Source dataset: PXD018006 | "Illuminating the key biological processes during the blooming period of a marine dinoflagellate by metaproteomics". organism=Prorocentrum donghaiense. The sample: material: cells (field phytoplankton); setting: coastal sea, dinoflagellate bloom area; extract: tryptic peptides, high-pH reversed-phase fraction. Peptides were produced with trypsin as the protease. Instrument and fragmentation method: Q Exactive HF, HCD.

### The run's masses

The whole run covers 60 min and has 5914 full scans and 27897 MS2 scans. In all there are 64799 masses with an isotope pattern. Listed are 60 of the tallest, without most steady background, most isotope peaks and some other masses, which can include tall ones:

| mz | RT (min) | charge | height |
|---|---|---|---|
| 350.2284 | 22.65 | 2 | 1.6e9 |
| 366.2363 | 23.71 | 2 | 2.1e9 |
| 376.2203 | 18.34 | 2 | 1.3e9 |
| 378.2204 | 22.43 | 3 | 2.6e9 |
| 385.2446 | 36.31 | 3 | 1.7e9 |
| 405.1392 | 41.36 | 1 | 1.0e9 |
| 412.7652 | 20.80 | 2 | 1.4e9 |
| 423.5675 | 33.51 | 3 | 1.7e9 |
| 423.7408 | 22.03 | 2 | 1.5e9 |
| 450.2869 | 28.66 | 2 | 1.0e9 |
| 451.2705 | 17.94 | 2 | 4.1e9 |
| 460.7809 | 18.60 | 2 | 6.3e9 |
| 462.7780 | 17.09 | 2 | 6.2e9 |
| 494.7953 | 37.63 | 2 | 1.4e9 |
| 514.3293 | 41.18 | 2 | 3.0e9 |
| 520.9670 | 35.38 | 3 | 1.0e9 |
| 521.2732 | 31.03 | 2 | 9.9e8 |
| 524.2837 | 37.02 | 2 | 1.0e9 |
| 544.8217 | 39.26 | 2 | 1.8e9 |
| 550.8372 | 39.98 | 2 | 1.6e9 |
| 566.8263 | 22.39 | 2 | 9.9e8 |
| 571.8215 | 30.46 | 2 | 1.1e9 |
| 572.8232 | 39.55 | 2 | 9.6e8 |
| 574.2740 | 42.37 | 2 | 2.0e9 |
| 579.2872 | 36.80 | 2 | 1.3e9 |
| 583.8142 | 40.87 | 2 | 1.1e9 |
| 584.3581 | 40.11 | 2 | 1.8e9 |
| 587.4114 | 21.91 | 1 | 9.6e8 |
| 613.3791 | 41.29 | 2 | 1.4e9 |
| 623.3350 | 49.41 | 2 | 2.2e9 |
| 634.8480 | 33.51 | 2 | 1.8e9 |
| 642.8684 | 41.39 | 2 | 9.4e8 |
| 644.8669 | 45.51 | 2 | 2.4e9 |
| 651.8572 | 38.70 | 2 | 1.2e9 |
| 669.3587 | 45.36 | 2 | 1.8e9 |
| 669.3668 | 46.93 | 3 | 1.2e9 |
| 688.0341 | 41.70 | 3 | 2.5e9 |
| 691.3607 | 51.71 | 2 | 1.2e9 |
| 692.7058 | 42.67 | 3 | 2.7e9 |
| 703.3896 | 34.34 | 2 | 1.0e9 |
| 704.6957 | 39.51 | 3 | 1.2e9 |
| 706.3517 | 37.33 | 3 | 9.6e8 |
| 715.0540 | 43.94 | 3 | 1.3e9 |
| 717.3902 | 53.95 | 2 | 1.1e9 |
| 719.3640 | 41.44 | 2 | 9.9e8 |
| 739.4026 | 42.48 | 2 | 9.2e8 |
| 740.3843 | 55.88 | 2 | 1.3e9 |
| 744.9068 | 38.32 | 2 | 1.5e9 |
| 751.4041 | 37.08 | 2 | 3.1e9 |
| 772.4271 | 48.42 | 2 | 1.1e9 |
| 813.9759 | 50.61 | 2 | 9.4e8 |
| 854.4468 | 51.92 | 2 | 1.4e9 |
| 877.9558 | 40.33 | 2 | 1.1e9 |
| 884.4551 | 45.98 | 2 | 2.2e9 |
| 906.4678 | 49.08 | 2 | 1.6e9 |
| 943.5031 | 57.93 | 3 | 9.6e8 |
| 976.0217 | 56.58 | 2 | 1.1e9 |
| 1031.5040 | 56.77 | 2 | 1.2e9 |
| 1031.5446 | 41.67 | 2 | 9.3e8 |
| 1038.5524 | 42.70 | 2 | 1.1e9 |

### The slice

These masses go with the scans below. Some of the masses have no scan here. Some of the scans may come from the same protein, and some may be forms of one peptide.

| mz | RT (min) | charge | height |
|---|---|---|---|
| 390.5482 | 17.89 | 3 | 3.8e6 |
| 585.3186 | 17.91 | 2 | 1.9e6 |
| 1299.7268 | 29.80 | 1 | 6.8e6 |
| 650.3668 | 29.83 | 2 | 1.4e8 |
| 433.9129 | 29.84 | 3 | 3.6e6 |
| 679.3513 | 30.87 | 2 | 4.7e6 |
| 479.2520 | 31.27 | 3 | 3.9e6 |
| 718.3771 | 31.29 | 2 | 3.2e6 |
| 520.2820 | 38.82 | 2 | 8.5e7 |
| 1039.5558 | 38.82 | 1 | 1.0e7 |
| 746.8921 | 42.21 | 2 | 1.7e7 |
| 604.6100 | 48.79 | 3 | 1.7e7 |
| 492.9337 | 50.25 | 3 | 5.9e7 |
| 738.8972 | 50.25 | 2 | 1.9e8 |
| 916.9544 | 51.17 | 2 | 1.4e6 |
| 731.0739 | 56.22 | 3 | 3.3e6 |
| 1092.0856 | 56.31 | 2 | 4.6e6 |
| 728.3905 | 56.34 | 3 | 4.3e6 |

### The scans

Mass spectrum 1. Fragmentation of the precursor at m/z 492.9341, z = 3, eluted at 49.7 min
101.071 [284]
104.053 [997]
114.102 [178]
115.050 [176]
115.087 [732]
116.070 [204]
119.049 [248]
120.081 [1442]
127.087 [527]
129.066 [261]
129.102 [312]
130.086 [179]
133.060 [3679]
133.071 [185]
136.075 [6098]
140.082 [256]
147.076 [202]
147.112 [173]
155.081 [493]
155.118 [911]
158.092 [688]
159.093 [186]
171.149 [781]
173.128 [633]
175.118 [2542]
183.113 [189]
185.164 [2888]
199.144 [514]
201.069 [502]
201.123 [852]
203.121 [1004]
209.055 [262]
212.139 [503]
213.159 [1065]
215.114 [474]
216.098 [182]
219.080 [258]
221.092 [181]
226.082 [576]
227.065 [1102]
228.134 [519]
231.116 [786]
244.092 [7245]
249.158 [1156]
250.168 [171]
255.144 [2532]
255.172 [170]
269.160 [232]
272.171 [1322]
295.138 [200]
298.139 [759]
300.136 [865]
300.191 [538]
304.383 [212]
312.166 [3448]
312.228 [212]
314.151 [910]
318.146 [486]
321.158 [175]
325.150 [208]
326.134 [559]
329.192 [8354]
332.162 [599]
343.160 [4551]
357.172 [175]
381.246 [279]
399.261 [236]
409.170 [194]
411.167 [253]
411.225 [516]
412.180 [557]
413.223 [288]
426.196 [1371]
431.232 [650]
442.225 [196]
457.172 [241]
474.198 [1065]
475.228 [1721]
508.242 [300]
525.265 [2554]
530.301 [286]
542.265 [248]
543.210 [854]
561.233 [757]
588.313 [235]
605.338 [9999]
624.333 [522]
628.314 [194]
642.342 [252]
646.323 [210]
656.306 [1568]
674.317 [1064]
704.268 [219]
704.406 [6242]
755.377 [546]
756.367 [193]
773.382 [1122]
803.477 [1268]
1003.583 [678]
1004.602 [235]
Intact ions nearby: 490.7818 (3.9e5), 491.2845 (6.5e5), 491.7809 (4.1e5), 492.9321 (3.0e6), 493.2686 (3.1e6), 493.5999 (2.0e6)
Peak identities: 175.118: y1 +R | 272.171: y2 +P | 329.192: y3 +G | 605.338: y5 +LY | 704.406: y6 +V | 803.477: y7 +V | 1003.583: y9 +SL | 244.092: b2 +DQ | 343.160: b3 +V | 474.198: b4 +M | 561.233: b5 +S | 674.317: b6 +L | 773.382: b7 +V | 158.092: y1-NH3 | 255.144: y2-NH3 | 312.166: y3-NH3 | 475.228: y4-NH3 | 588.313: y5-NH3 | 226.082: b2-H2O | 227.065: b2-NH3 | 325.150: b3-H2O | 326.134: b3-NH3 | 457.172: b4-NH3 | 656.306: b6-H2O | 755.377: b7-H2O | 216.098: a2 | 646.323: a6 | 127.087: GP-CO internal | 155.081: GP internal | 171.149: VV-CO internal | 173.128: SL-CO internal | 183.113: SL-H2O internal | 185.164: LV-CO internal | 199.144: VV internal | 201.069: MS-H2O internal | 201.123: SL internal | 203.121: VM-CO internal | 213.159: LV internal | 219.080: MS internal | 221.092: YG internal | 228.134: QV internal | 231.116: VM internal | 300.136: VMS-H2O internal | 300.191: SLV internal | 312.228: LVV internal | 314.151: MSL-H2O internal | 318.146: VMS internal | 332.162: MSL internal | 399.261: SLVV internal | 431.232: VMSL internal | 101.071: imm. Q | 104.053: imm. M | 136.075: imm. Y
Interpretation: DQVMSLVVLYGPR - confident, 99%
Protein: fructose-bisphosphatase (PCOR1329_LOCUS69650, A0ABN9WTR9, Prorocentrum cordatum)

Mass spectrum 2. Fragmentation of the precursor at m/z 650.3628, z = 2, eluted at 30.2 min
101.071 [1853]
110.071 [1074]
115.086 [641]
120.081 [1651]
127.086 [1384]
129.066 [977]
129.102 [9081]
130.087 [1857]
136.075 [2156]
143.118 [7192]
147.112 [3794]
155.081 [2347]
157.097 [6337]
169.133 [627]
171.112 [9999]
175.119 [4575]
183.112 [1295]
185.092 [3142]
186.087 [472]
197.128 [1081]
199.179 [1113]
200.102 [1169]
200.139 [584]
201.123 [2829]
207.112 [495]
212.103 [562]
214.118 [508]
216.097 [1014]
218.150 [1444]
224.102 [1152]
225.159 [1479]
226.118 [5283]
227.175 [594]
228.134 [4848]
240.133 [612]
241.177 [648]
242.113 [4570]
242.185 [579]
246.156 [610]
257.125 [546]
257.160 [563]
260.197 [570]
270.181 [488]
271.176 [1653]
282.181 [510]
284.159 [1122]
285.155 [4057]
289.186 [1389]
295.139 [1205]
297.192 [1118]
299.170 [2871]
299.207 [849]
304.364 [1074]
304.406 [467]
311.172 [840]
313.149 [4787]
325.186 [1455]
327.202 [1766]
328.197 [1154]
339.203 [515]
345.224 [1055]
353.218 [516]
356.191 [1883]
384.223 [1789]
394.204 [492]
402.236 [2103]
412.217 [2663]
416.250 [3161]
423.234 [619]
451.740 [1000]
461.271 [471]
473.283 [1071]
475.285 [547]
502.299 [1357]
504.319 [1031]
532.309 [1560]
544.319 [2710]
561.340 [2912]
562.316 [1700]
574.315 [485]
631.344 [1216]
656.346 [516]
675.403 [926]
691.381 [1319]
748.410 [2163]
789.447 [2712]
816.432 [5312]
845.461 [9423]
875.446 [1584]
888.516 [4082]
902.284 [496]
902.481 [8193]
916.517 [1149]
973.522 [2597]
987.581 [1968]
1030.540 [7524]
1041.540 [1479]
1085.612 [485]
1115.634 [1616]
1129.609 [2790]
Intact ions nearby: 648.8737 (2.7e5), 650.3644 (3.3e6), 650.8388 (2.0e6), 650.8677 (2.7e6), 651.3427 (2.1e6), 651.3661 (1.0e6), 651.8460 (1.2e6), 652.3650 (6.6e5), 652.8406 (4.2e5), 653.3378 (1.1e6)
Peak identities: 147.112: y1 +K | 218.150: y2 +A | 289.186: y3 +A | 475.285: y5 +SV | 562.316: y6 +S | 675.403: y7 +I | 789.447: y8 +N | 888.516: y9 +V | 987.581: y10 +V | 1115.634: y12 +GA | 185.092: b2 +SP | 242.113: b3 +G | 313.149: b4 +A | 412.217: b5 +V | 129.102: y1-H2O | 130.087: y1-NH3 | 200.139: y2-H2O | 201.123: y2-NH3 | 271.176: y3-H2O | 224.102: b3-H2O | 295.139: b4-H2O | 394.204: b5-H2O | 157.097: a2 | 214.118: a3 | 285.155: a4 | 384.223: a5 | 226.118: PGA internal | 228.134: GAV internal | 270.181: AVV internal | 325.186: PGAV internal | 327.202: VNI internal
Interpretation: SPGAVVNISSVAAK - probable, 90%
Protein: Ketoreductase domain-containing protein (PCOR1329_LOCUS58396, A0ABN9VJS7, Prorocentrum cordatum)

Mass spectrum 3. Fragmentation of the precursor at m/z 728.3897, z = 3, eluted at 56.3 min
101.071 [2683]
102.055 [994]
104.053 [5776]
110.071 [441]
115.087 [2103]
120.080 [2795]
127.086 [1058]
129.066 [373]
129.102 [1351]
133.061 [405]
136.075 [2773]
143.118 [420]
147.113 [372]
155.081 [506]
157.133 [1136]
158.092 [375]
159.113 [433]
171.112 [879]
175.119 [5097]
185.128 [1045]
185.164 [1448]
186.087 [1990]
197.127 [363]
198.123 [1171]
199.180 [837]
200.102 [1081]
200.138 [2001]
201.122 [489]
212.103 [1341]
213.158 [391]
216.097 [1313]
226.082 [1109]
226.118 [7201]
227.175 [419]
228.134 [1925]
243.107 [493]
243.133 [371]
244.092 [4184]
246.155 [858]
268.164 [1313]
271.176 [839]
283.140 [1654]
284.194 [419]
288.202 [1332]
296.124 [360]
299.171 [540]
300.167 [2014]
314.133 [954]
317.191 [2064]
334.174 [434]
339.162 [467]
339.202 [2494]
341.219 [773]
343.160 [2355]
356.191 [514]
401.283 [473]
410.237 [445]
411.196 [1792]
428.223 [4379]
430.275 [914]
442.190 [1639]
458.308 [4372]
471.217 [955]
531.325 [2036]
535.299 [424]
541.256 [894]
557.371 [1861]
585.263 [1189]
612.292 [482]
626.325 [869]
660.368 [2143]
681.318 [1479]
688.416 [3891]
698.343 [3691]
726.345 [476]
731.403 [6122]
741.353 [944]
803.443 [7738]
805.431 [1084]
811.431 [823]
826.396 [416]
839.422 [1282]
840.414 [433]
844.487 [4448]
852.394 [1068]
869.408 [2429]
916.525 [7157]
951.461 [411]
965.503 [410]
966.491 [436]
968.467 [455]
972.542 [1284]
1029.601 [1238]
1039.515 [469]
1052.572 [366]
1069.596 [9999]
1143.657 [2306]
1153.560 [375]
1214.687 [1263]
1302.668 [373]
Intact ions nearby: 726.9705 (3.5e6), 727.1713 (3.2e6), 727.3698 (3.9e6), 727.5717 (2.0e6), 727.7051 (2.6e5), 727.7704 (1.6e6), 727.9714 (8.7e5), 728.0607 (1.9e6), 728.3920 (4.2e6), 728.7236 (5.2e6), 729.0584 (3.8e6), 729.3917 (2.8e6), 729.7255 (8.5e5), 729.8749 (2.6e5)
Peak identities: 175.119: y1 +R | 246.155: y2 +A | 317.191: y3 +A | 430.275: y4 +L | 531.325: y5 +T | 660.368: y6 +E | 731.403: y7 +A | 844.487: y8 +L | 972.542: y9 +Q | 1069.596: y10 +P | 535.299: y10(2+) | 244.092: b2 +NE | 343.160: b3 +V | 471.217: b4 +Q | 585.263: b5 +N | 698.343: b6 +I | 811.431: b7 +L | 158.092: y1-NH3 | 300.167: y3-NH3 | 1052.572: y10-NH3 | 226.082: b2-H2O | 681.318: b6-NH3 | 965.503: b9-H2O | 966.491: b9-NH3 | 216.097: a2 | 339.202: PQL internal | 341.219: NIL internal | 356.191: QNI internal | 410.237: PQLA internal | 101.071: imm. Q | 102.055: imm. E | 104.053: imm. M
Interpretation: NEVQNILATMPQLAETLAAR - confident, 99%
Protein: Uncharacterized protein (PCOR1329_LOCUS75733, A0ABN9XHJ7, Prorocentrum cordatum)

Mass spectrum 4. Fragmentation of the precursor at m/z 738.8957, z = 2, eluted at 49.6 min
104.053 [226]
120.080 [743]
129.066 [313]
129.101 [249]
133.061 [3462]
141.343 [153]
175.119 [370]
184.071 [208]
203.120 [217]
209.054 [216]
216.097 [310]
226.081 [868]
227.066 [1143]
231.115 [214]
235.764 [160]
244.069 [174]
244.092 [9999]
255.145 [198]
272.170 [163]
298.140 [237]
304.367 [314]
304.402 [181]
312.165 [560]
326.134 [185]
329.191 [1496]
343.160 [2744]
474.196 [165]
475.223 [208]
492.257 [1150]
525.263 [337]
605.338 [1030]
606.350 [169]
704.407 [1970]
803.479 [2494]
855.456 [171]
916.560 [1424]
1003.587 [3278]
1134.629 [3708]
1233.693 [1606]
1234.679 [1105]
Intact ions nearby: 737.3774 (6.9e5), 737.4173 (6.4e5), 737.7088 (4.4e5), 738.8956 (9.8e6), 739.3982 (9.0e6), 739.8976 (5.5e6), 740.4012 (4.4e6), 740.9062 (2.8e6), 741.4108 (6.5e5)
The same neutral mass as scan 1, in a different charge state and at about the same time. Shared peaks include that scan's b4, y1, y2, y3, y5, y6, y7 and y9.
Peak identities: 175.119: y1 +R | 272.170: y2 +P | 329.191: y3 +G | 492.257: y4 +Y | 605.338: y5 +L | 704.407: y6 +V | 803.479: y7 +V | 916.560: y8 +L | 1003.587: y9 +S | 1134.629: y10 +M | 1233.693: y11 +V | 244.092: b2 +DQ | 343.160: b3 +V | 474.196: b4 +M | 255.145: y2-NH3 | 312.165: y3-NH3 | 475.223: y4-NH3 | 226.081: b2-H2O | 227.066: b2-NH3 | 326.134: b3-NH3 | 216.097: a2 | 203.120: VM-CO internal | 231.115: VM internal | 104.053: imm. M
Interpretation: DQVMSLVVLYGPR - confident, 99%
Protein: fructose-bisphosphatase (PCOR1329_LOCUS69650, A0ABN9WTR9, Prorocentrum cordatum)

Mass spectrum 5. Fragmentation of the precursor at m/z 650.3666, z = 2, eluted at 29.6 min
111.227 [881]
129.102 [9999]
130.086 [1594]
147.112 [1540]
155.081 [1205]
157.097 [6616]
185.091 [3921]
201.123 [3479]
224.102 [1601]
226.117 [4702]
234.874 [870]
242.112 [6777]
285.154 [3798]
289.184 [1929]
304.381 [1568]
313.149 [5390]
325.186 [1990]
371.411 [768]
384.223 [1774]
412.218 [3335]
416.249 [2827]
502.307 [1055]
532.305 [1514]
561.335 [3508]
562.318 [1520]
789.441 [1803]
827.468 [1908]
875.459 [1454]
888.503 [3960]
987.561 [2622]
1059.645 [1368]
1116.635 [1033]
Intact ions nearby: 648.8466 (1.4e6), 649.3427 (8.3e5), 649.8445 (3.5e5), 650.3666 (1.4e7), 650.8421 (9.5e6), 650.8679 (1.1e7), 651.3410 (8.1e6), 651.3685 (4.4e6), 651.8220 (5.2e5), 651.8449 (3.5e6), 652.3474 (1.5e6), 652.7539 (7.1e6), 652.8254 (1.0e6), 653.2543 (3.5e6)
The same precursor as scan 2. The peaks in common include that scan's b3, b4, b5, y1, y3, y6, y8 and y9.
Peak identities: 147.112: y1 +K | 289.184: y3 +AA | 562.318: y6 +SSV | 789.441: y8 +NI | 888.503: y9 +V | 185.091: b2 +SP | 242.112: b3 +G | 313.149: b4 +A | 412.218: b5 +V | 129.102: y1-H2O | 130.086: y1-NH3 | 201.123: y2-NH3 | 224.102: b3-H2O | 157.097: a2 | 285.154: a4 | 384.223: a5 | 155.081: PG internal | 226.117: PGA internal | 325.186: PGAV internal
Interpretation: SPGAVVNISSVAAK - confident, 99%
Protein: Ketoreductase domain-containing protein (PCOR1329_LOCUS58396, A0ABN9VJS7, Prorocentrum cordatum)

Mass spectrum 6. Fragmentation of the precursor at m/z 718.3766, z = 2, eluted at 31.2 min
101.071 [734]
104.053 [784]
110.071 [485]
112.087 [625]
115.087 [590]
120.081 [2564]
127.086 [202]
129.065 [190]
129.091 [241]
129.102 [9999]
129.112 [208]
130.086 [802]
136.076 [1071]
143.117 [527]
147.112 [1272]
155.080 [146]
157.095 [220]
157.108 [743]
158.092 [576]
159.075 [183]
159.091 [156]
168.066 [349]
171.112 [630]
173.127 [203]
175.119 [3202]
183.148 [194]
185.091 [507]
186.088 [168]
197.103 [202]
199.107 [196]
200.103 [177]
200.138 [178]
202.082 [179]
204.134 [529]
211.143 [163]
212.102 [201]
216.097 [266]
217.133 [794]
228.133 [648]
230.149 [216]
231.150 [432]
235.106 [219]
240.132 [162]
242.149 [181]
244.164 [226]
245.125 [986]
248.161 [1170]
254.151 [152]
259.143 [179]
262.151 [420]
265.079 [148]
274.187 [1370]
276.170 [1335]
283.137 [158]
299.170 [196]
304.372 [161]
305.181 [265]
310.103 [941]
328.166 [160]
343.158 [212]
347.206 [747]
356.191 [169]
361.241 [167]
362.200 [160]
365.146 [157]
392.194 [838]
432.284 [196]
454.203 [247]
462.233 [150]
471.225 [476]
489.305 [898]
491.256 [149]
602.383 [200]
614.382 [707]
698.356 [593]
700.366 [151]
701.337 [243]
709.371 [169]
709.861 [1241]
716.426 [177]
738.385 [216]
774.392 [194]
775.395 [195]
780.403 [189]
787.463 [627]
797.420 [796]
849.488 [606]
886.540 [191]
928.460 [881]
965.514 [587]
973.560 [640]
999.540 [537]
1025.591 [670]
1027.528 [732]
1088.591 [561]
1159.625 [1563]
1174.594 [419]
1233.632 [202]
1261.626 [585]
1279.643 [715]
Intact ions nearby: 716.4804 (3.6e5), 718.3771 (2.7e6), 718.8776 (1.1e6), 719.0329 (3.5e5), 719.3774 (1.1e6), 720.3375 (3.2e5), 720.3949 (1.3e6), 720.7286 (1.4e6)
Peak identities: 175.119: y1 +R | 262.151: y2 +S | 738.385: y6 | 965.514: y8 +QV | 1279.643: y11 +GQE | 471.225: b4 | 698.356: b6 +QV | 797.420: b7 +V | 928.460: b8 +M | 1027.528: b9 +V | 1174.594: b10 +F | 1261.626: b11 +S | 157.108: y1-H2O | 158.092: y1-NH3 | 245.125: y2-NH3 | 392.194: y3-NH3 | 491.256: y4-NH3 | 197.103: b2-NH3 | 454.203: b4-NH3 | 780.403: b7-NH3 | 129.112: a1 | 999.540: a9 | 1233.632: a11 | 709.371: p-H2O(2+) | 709.861: p-NH3(2+) | 101.071: imm. Q | 104.053: imm. M | 112.087: imm. R-NH3 | 120.081: imm. F
Interpretation: RGQEQVVMVFSR - confident, 99%
Protein: Thioredoxin domain-containing protein (PCOR1329_LOCUS49077, A0ABN9UJG9, Prorocentrum cordatum)

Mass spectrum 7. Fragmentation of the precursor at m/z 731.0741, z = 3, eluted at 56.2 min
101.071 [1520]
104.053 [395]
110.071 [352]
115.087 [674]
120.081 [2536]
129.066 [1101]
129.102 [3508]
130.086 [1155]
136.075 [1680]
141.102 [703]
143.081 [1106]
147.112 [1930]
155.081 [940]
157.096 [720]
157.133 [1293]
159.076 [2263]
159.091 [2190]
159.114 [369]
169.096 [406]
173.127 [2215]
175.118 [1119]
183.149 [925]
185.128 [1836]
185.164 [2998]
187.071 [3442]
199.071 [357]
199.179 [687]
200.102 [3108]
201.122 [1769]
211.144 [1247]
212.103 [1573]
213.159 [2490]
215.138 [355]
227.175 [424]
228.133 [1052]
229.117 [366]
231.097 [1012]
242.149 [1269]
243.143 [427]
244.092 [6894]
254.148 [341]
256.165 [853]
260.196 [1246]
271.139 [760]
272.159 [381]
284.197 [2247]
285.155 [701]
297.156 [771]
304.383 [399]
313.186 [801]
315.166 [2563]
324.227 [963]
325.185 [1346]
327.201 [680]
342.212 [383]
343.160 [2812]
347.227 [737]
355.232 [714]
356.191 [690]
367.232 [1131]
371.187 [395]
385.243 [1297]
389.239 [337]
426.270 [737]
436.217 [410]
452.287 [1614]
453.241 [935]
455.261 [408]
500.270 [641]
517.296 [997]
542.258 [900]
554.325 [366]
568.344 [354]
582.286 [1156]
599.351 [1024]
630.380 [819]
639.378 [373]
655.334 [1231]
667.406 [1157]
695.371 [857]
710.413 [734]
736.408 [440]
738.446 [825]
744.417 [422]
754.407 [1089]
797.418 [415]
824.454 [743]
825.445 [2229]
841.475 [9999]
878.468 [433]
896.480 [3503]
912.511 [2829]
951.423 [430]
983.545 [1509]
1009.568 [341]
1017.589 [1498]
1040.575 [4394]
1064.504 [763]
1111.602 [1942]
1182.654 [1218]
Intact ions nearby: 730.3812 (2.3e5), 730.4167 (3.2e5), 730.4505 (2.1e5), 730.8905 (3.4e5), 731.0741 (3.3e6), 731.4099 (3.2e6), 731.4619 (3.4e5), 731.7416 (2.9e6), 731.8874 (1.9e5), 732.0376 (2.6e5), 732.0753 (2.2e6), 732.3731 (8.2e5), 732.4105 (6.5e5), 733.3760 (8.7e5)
Peak identities: 147.112: y1 +K | 260.196: y2 +L | 389.239: y3 +E | 517.296: y4 +Q | 630.380: y5 +L | 744.417: y6 +N | 841.475: y7 +P | 912.511: y8 +A | 983.545: y9 +A | 1040.575: y10 +G | 1111.602: y11 +A | 1182.654: y12 +A | 187.071: b2 +DA | 244.092: b3 +G | 343.160: b4 +V | 542.258: b6 +QA | 655.334: b7 +L | 754.407: b8 +V | 825.445: b9 +A | 896.480: b10 +A | 1009.568: b11 +L | 129.102: y1-H2O | 130.086: y1-NH3 | 500.270: y4-NH3 | 824.454: y7-NH3 | 878.468: b10-H2O | 159.076: a2 | 315.166: a4 | 115.087: AA-CO internal | 129.066: AG internal | 141.102: AP-CO internal | 143.081: AA internal | 157.096: GV internal | 157.133: AL-CO internal | 169.096: AP internal | 185.128: AL internal | 185.164: LV-CO internal | 200.102: QA internal | 212.103: PN internal | 213.159: LV internal | 228.133: VQ internal | 242.149: LQ internal | 256.165: AAL internal | 271.139: AAGA internal | 284.197: ALV internal | 285.155: GVQ internal | 297.156: GAAP internal | 313.186: QAL internal | 325.185: PNL internal | 327.201: AALA internal | 355.232: ALVA internal | 356.191: NLQ internal | 453.241: PNLQ internal | 582.286: PNLQE internal | 695.371: PNLQEL internal | 101.071: imm. Q
Interpretation: DAGVQALVAALAAGAAPNLQELK - confident, 99%
Protein: Uncharacterized protein (PCOR1329_LOCUS49756, A0ABN9UNZ0, Prorocentrum cordatum)

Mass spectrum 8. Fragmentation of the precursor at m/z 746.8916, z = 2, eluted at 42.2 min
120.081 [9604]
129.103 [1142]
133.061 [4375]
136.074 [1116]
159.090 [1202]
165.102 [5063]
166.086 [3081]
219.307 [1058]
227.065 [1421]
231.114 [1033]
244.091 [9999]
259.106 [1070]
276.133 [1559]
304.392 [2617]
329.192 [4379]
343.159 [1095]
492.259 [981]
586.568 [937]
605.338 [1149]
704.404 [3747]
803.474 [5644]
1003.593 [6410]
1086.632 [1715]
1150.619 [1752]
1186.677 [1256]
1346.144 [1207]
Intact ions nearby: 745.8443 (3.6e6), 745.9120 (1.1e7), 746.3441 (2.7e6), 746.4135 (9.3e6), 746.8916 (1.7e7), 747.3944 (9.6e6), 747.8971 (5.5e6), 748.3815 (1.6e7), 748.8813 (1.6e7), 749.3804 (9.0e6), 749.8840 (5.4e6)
Relative to scan 1, the neutral mass is about 15.99 Da heavier. Recurring here: scan 1's b2, b3, y3, y5, y6, y7 and y9.
Peak identities: 329.192: y3 +GPR | 492.259: y4 +Y | 605.338: y5 +L | 704.404: y6 +V | 803.474: y7 +V | 1003.593: y9 +SL | 1150.619: y10 +M[Oxidation] | 244.091: b2 +DQ | 343.159: b3 +V | 1086.632: y10-CH4SO | 227.065: b2-NH3 | 136.074: imm. Y
Interpretation: DQVM[Oxidation]SLVVLYGPR - confident, 99%
Protein: fructose-bisphosphatase (PCOR1329_LOCUS69650, A0ABN9WTR9, Prorocentrum cordatum)

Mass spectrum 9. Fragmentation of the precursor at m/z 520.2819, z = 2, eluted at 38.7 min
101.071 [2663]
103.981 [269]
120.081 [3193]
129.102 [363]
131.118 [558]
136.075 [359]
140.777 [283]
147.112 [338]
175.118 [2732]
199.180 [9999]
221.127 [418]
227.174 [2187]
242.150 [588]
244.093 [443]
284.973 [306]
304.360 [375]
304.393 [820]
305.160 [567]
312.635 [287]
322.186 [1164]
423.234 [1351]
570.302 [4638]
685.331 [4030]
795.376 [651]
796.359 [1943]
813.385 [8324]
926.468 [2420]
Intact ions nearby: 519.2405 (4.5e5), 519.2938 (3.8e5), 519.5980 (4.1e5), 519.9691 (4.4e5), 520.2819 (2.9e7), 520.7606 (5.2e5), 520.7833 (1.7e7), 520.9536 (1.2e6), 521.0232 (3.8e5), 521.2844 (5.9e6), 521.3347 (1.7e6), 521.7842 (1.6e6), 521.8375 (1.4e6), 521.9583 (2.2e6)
Peak identities: 175.118: y1 +R | 322.186: y2 +F | 423.234: y3 +T | 570.302: y4 +F | 685.331: y5 +D | 813.385: y6 +Q | 926.468: y7 +L | 227.174: b2 +IL | 305.160: y2-NH3 | 795.376: y6-H2O | 796.359: y6-NH3 | 199.180: a2 | 242.150: LQ internal | 244.093: QD internal | 101.071: imm. Q | 120.081: imm. F
Interpretation: ILQDFTFR - confident, 99%
Protein: GED domain-containing protein (PCOR1329_LOCUS66099, A0ABN9WCK2, Prorocentrum cordatum)

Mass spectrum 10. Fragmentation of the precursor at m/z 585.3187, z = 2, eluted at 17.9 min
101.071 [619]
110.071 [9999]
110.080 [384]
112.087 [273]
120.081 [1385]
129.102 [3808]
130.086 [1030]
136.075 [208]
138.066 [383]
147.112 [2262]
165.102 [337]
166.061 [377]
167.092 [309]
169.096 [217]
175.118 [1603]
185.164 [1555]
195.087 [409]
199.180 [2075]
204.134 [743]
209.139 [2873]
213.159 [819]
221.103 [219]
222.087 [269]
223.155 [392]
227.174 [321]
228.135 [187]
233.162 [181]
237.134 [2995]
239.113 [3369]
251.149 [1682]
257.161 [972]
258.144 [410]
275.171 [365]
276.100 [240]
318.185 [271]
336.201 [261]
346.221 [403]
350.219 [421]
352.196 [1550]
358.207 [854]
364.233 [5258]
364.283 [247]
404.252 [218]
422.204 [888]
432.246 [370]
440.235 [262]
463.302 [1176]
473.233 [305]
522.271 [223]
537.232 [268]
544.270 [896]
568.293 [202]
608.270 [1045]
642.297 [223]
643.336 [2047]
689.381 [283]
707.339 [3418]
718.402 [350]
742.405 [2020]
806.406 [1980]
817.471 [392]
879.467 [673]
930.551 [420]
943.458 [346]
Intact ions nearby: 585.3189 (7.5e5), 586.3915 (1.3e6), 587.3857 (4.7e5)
Peak identities: 147.112: y1 +K | 275.171: y2 +Q | 422.204: y3 +M[Oxidation] | 537.232: y4 +D | 608.270: y5 +A | 707.339: y6 +V | 806.406: y7 +V | 943.458: y8 +H | 227.174: b2 +IL | 364.233: b3 +H | 463.302: b4 +V | 129.102: y1-H2O | 130.086: y1-NH3 | 257.161: y2-H2O | 258.144: y2-NH3 | 358.207: y3-CH4SO | 473.233: y4-CH4SO | 544.270: y5-CH4SO | 643.336: y6-CH4SO | 742.405: y7-CH4SO | 879.467: y8-CH4SO | 346.221: b3-H2O | 199.180: a2 | 209.139: HV-CO internal | 223.155: LH-CO internal | 237.134: HV internal | 251.149: LH internal | 276.100: M[Oxidation]Q internal | 336.201: HVV internal | 350.219: LHV internal | 101.071: imm. Q | 110.071: imm. H
Interpretation: ILHVVADM[Oxidation]QK - confident, 99%
Protein: Uncharacterized protein (PCOR1329_LOCUS12796, A0ABN9QMV6, Prorocentrum cordatum)

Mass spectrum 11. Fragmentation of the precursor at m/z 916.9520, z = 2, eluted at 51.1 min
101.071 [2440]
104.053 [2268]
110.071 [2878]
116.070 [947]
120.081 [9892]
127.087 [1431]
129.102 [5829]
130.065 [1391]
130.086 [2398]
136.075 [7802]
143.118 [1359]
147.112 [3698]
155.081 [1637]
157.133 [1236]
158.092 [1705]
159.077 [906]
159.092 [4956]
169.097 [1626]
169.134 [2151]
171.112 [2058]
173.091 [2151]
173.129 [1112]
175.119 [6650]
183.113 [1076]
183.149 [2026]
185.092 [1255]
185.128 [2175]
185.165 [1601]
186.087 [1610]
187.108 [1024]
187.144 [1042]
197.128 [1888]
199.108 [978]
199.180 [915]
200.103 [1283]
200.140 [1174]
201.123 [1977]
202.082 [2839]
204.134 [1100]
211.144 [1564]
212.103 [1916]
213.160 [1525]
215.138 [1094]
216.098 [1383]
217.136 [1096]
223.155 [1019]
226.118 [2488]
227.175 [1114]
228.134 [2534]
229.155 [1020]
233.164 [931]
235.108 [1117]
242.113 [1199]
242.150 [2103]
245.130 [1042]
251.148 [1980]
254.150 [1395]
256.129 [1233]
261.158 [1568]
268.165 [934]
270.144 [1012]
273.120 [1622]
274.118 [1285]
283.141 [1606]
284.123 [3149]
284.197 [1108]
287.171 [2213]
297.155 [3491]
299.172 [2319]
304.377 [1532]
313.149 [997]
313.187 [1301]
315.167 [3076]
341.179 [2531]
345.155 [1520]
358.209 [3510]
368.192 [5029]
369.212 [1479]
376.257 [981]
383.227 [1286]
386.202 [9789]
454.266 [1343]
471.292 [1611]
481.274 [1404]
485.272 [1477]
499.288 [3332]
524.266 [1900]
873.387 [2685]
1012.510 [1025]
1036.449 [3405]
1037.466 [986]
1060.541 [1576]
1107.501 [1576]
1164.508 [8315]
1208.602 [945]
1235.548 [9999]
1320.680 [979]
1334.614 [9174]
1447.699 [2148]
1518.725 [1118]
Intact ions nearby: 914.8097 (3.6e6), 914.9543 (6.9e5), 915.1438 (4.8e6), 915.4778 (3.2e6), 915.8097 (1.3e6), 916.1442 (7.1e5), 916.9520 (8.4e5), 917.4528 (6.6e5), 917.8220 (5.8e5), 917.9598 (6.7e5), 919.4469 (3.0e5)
Peak identities: 175.119: y1 +R | 524.266: y4 +FAM | 873.387: y7 +GYE | 1036.449: y8 +Y | 1107.501: y9 +A | 1164.508: y10 +G | 1235.548: y11 +A | 1334.614: y12 +V | 1447.699: y13 +I | 1518.725: y14 +A | 202.082: b3 +SGG | 315.167: b4 +L | 386.202: b5 +A | 499.288: b6 +I | 158.092: y1-NH3 | 297.155: b4-H2O | 368.192: b5-H2O | 481.274: b6-H2O | 287.171: a4 | 358.209: a5 | 471.292: a6 | 143.118: GL-CO internal | 157.133: LA-CO internal | 171.112: GL internal | 185.128: LA internal | 185.165: IV-CO internal | 200.103: AGA internal | 213.160: IV internal | 228.134: GGL internal | 235.108: AY internal | 242.150: GLA internal | 284.197: AIV internal | 299.172: GGLA internal | 104.053: imm. M | 120.081: imm. F | 136.075: imm. Y
Interpretation: SGGLAIVAGAYGYEFAMR - confident, 99%
Protein: starch synthase (PCOR1329_LOCUS10413, A0ABN9QB61, Prorocentrum cordatum)

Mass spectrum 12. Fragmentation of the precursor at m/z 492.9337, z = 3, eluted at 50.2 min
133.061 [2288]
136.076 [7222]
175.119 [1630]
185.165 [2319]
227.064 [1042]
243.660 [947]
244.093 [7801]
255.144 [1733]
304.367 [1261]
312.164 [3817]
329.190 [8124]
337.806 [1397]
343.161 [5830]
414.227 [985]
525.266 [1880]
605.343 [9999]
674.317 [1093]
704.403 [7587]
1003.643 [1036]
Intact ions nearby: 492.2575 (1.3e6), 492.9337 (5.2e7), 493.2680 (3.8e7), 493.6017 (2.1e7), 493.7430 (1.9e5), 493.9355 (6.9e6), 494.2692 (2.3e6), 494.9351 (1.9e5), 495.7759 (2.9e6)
The same precursor as scan 1. The peaks in common include that scan's b2, b3, b6, y1, y3, y5 and y6.
Peak identities: 175.119: y1 +R | 329.190: y3 +GP | 605.343: y5 +LY | 704.403: y6 +V | 244.093: b2 +DQ | 343.161: b3 +V | 674.317: b6 +MSL | 255.144: y2-NH3 | 312.164: y3-NH3 | 227.064: b2-NH3 | 136.076: imm. Y
Interpretation: DQVMSLVVLYGPR - confident, 99%
Protein: fructose-bisphosphatase (PCOR1329_LOCUS69650, A0ABN9WTR9, Prorocentrum cordatum)

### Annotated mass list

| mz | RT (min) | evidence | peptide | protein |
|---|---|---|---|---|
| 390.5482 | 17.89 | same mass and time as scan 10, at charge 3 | ILHVVADM[Oxidation]QK | Uncharacterized protein (A0ABN9QMV6) |
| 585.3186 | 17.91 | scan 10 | ILHVVADM[Oxidation]QK | Uncharacterized protein (A0ABN9QMV6) |
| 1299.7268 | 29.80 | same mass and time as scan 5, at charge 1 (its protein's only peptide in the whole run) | SPGAVVNISSVAAK | Ketoreductase domain-containing protein (A0ABN9VJS7) (rests on one peptide) |
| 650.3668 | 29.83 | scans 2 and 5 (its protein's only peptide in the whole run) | SPGAVVNISSVAAK | Ketoreductase domain-containing protein (A0ABN9VJS7) (rests on one peptide) |
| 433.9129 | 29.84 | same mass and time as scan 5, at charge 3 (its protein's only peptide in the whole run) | SPGAVVNISSVAAK | Ketoreductase domain-containing protein (A0ABN9VJS7) (rests on one peptide) |
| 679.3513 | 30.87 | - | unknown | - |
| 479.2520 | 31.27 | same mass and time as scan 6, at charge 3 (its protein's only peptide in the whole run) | RGQEQVVMVFSR | Thioredoxin domain-containing protein (A0ABN9UJG9) (rests on one peptide) |
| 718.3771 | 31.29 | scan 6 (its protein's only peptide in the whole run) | RGQEQVVMVFSR | Thioredoxin domain-containing protein (A0ABN9UJG9) (rests on one peptide) |
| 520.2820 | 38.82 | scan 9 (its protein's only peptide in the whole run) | ILQDFTFR | GED domain-containing protein (A0ABN9WCK2) (rests on one peptide) |
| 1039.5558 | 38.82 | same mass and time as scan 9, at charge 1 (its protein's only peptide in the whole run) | ILQDFTFR | GED domain-containing protein (A0ABN9WCK2) (rests on one peptide) |
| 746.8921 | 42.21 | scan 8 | DQVM[Oxidation]SLVVLYGPR | fructose-bisphosphatase (A0ABN9WTR9) |
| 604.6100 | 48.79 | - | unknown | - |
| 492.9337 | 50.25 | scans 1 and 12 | DQVMSLVVLYGPR | fructose-bisphosphatase (A0ABN9WTR9) |
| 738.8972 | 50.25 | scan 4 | DQVMSLVVLYGPR | fructose-bisphosphatase (A0ABN9WTR9) |
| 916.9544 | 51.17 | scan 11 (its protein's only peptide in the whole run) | SGGLAIVAGAYGYEFAMR | starch synthase (A0ABN9QB61) (rests on one peptide) |
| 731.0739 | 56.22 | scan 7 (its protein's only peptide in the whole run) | DAGVQALVAALAAGAAPNLQELK | Uncharacterized protein (A0ABN9UNZ0) (rests on one peptide) |
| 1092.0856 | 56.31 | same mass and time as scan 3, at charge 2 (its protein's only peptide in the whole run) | NEVQNILATMPQLAETLAAR | Uncharacterized protein (A0ABN9XHJ7) (rests on one peptide) |
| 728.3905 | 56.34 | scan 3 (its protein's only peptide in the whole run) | NEVQNILATMPQLAETLAAR | Uncharacterized protein (A0ABN9XHJ7) (rests on one peptide) |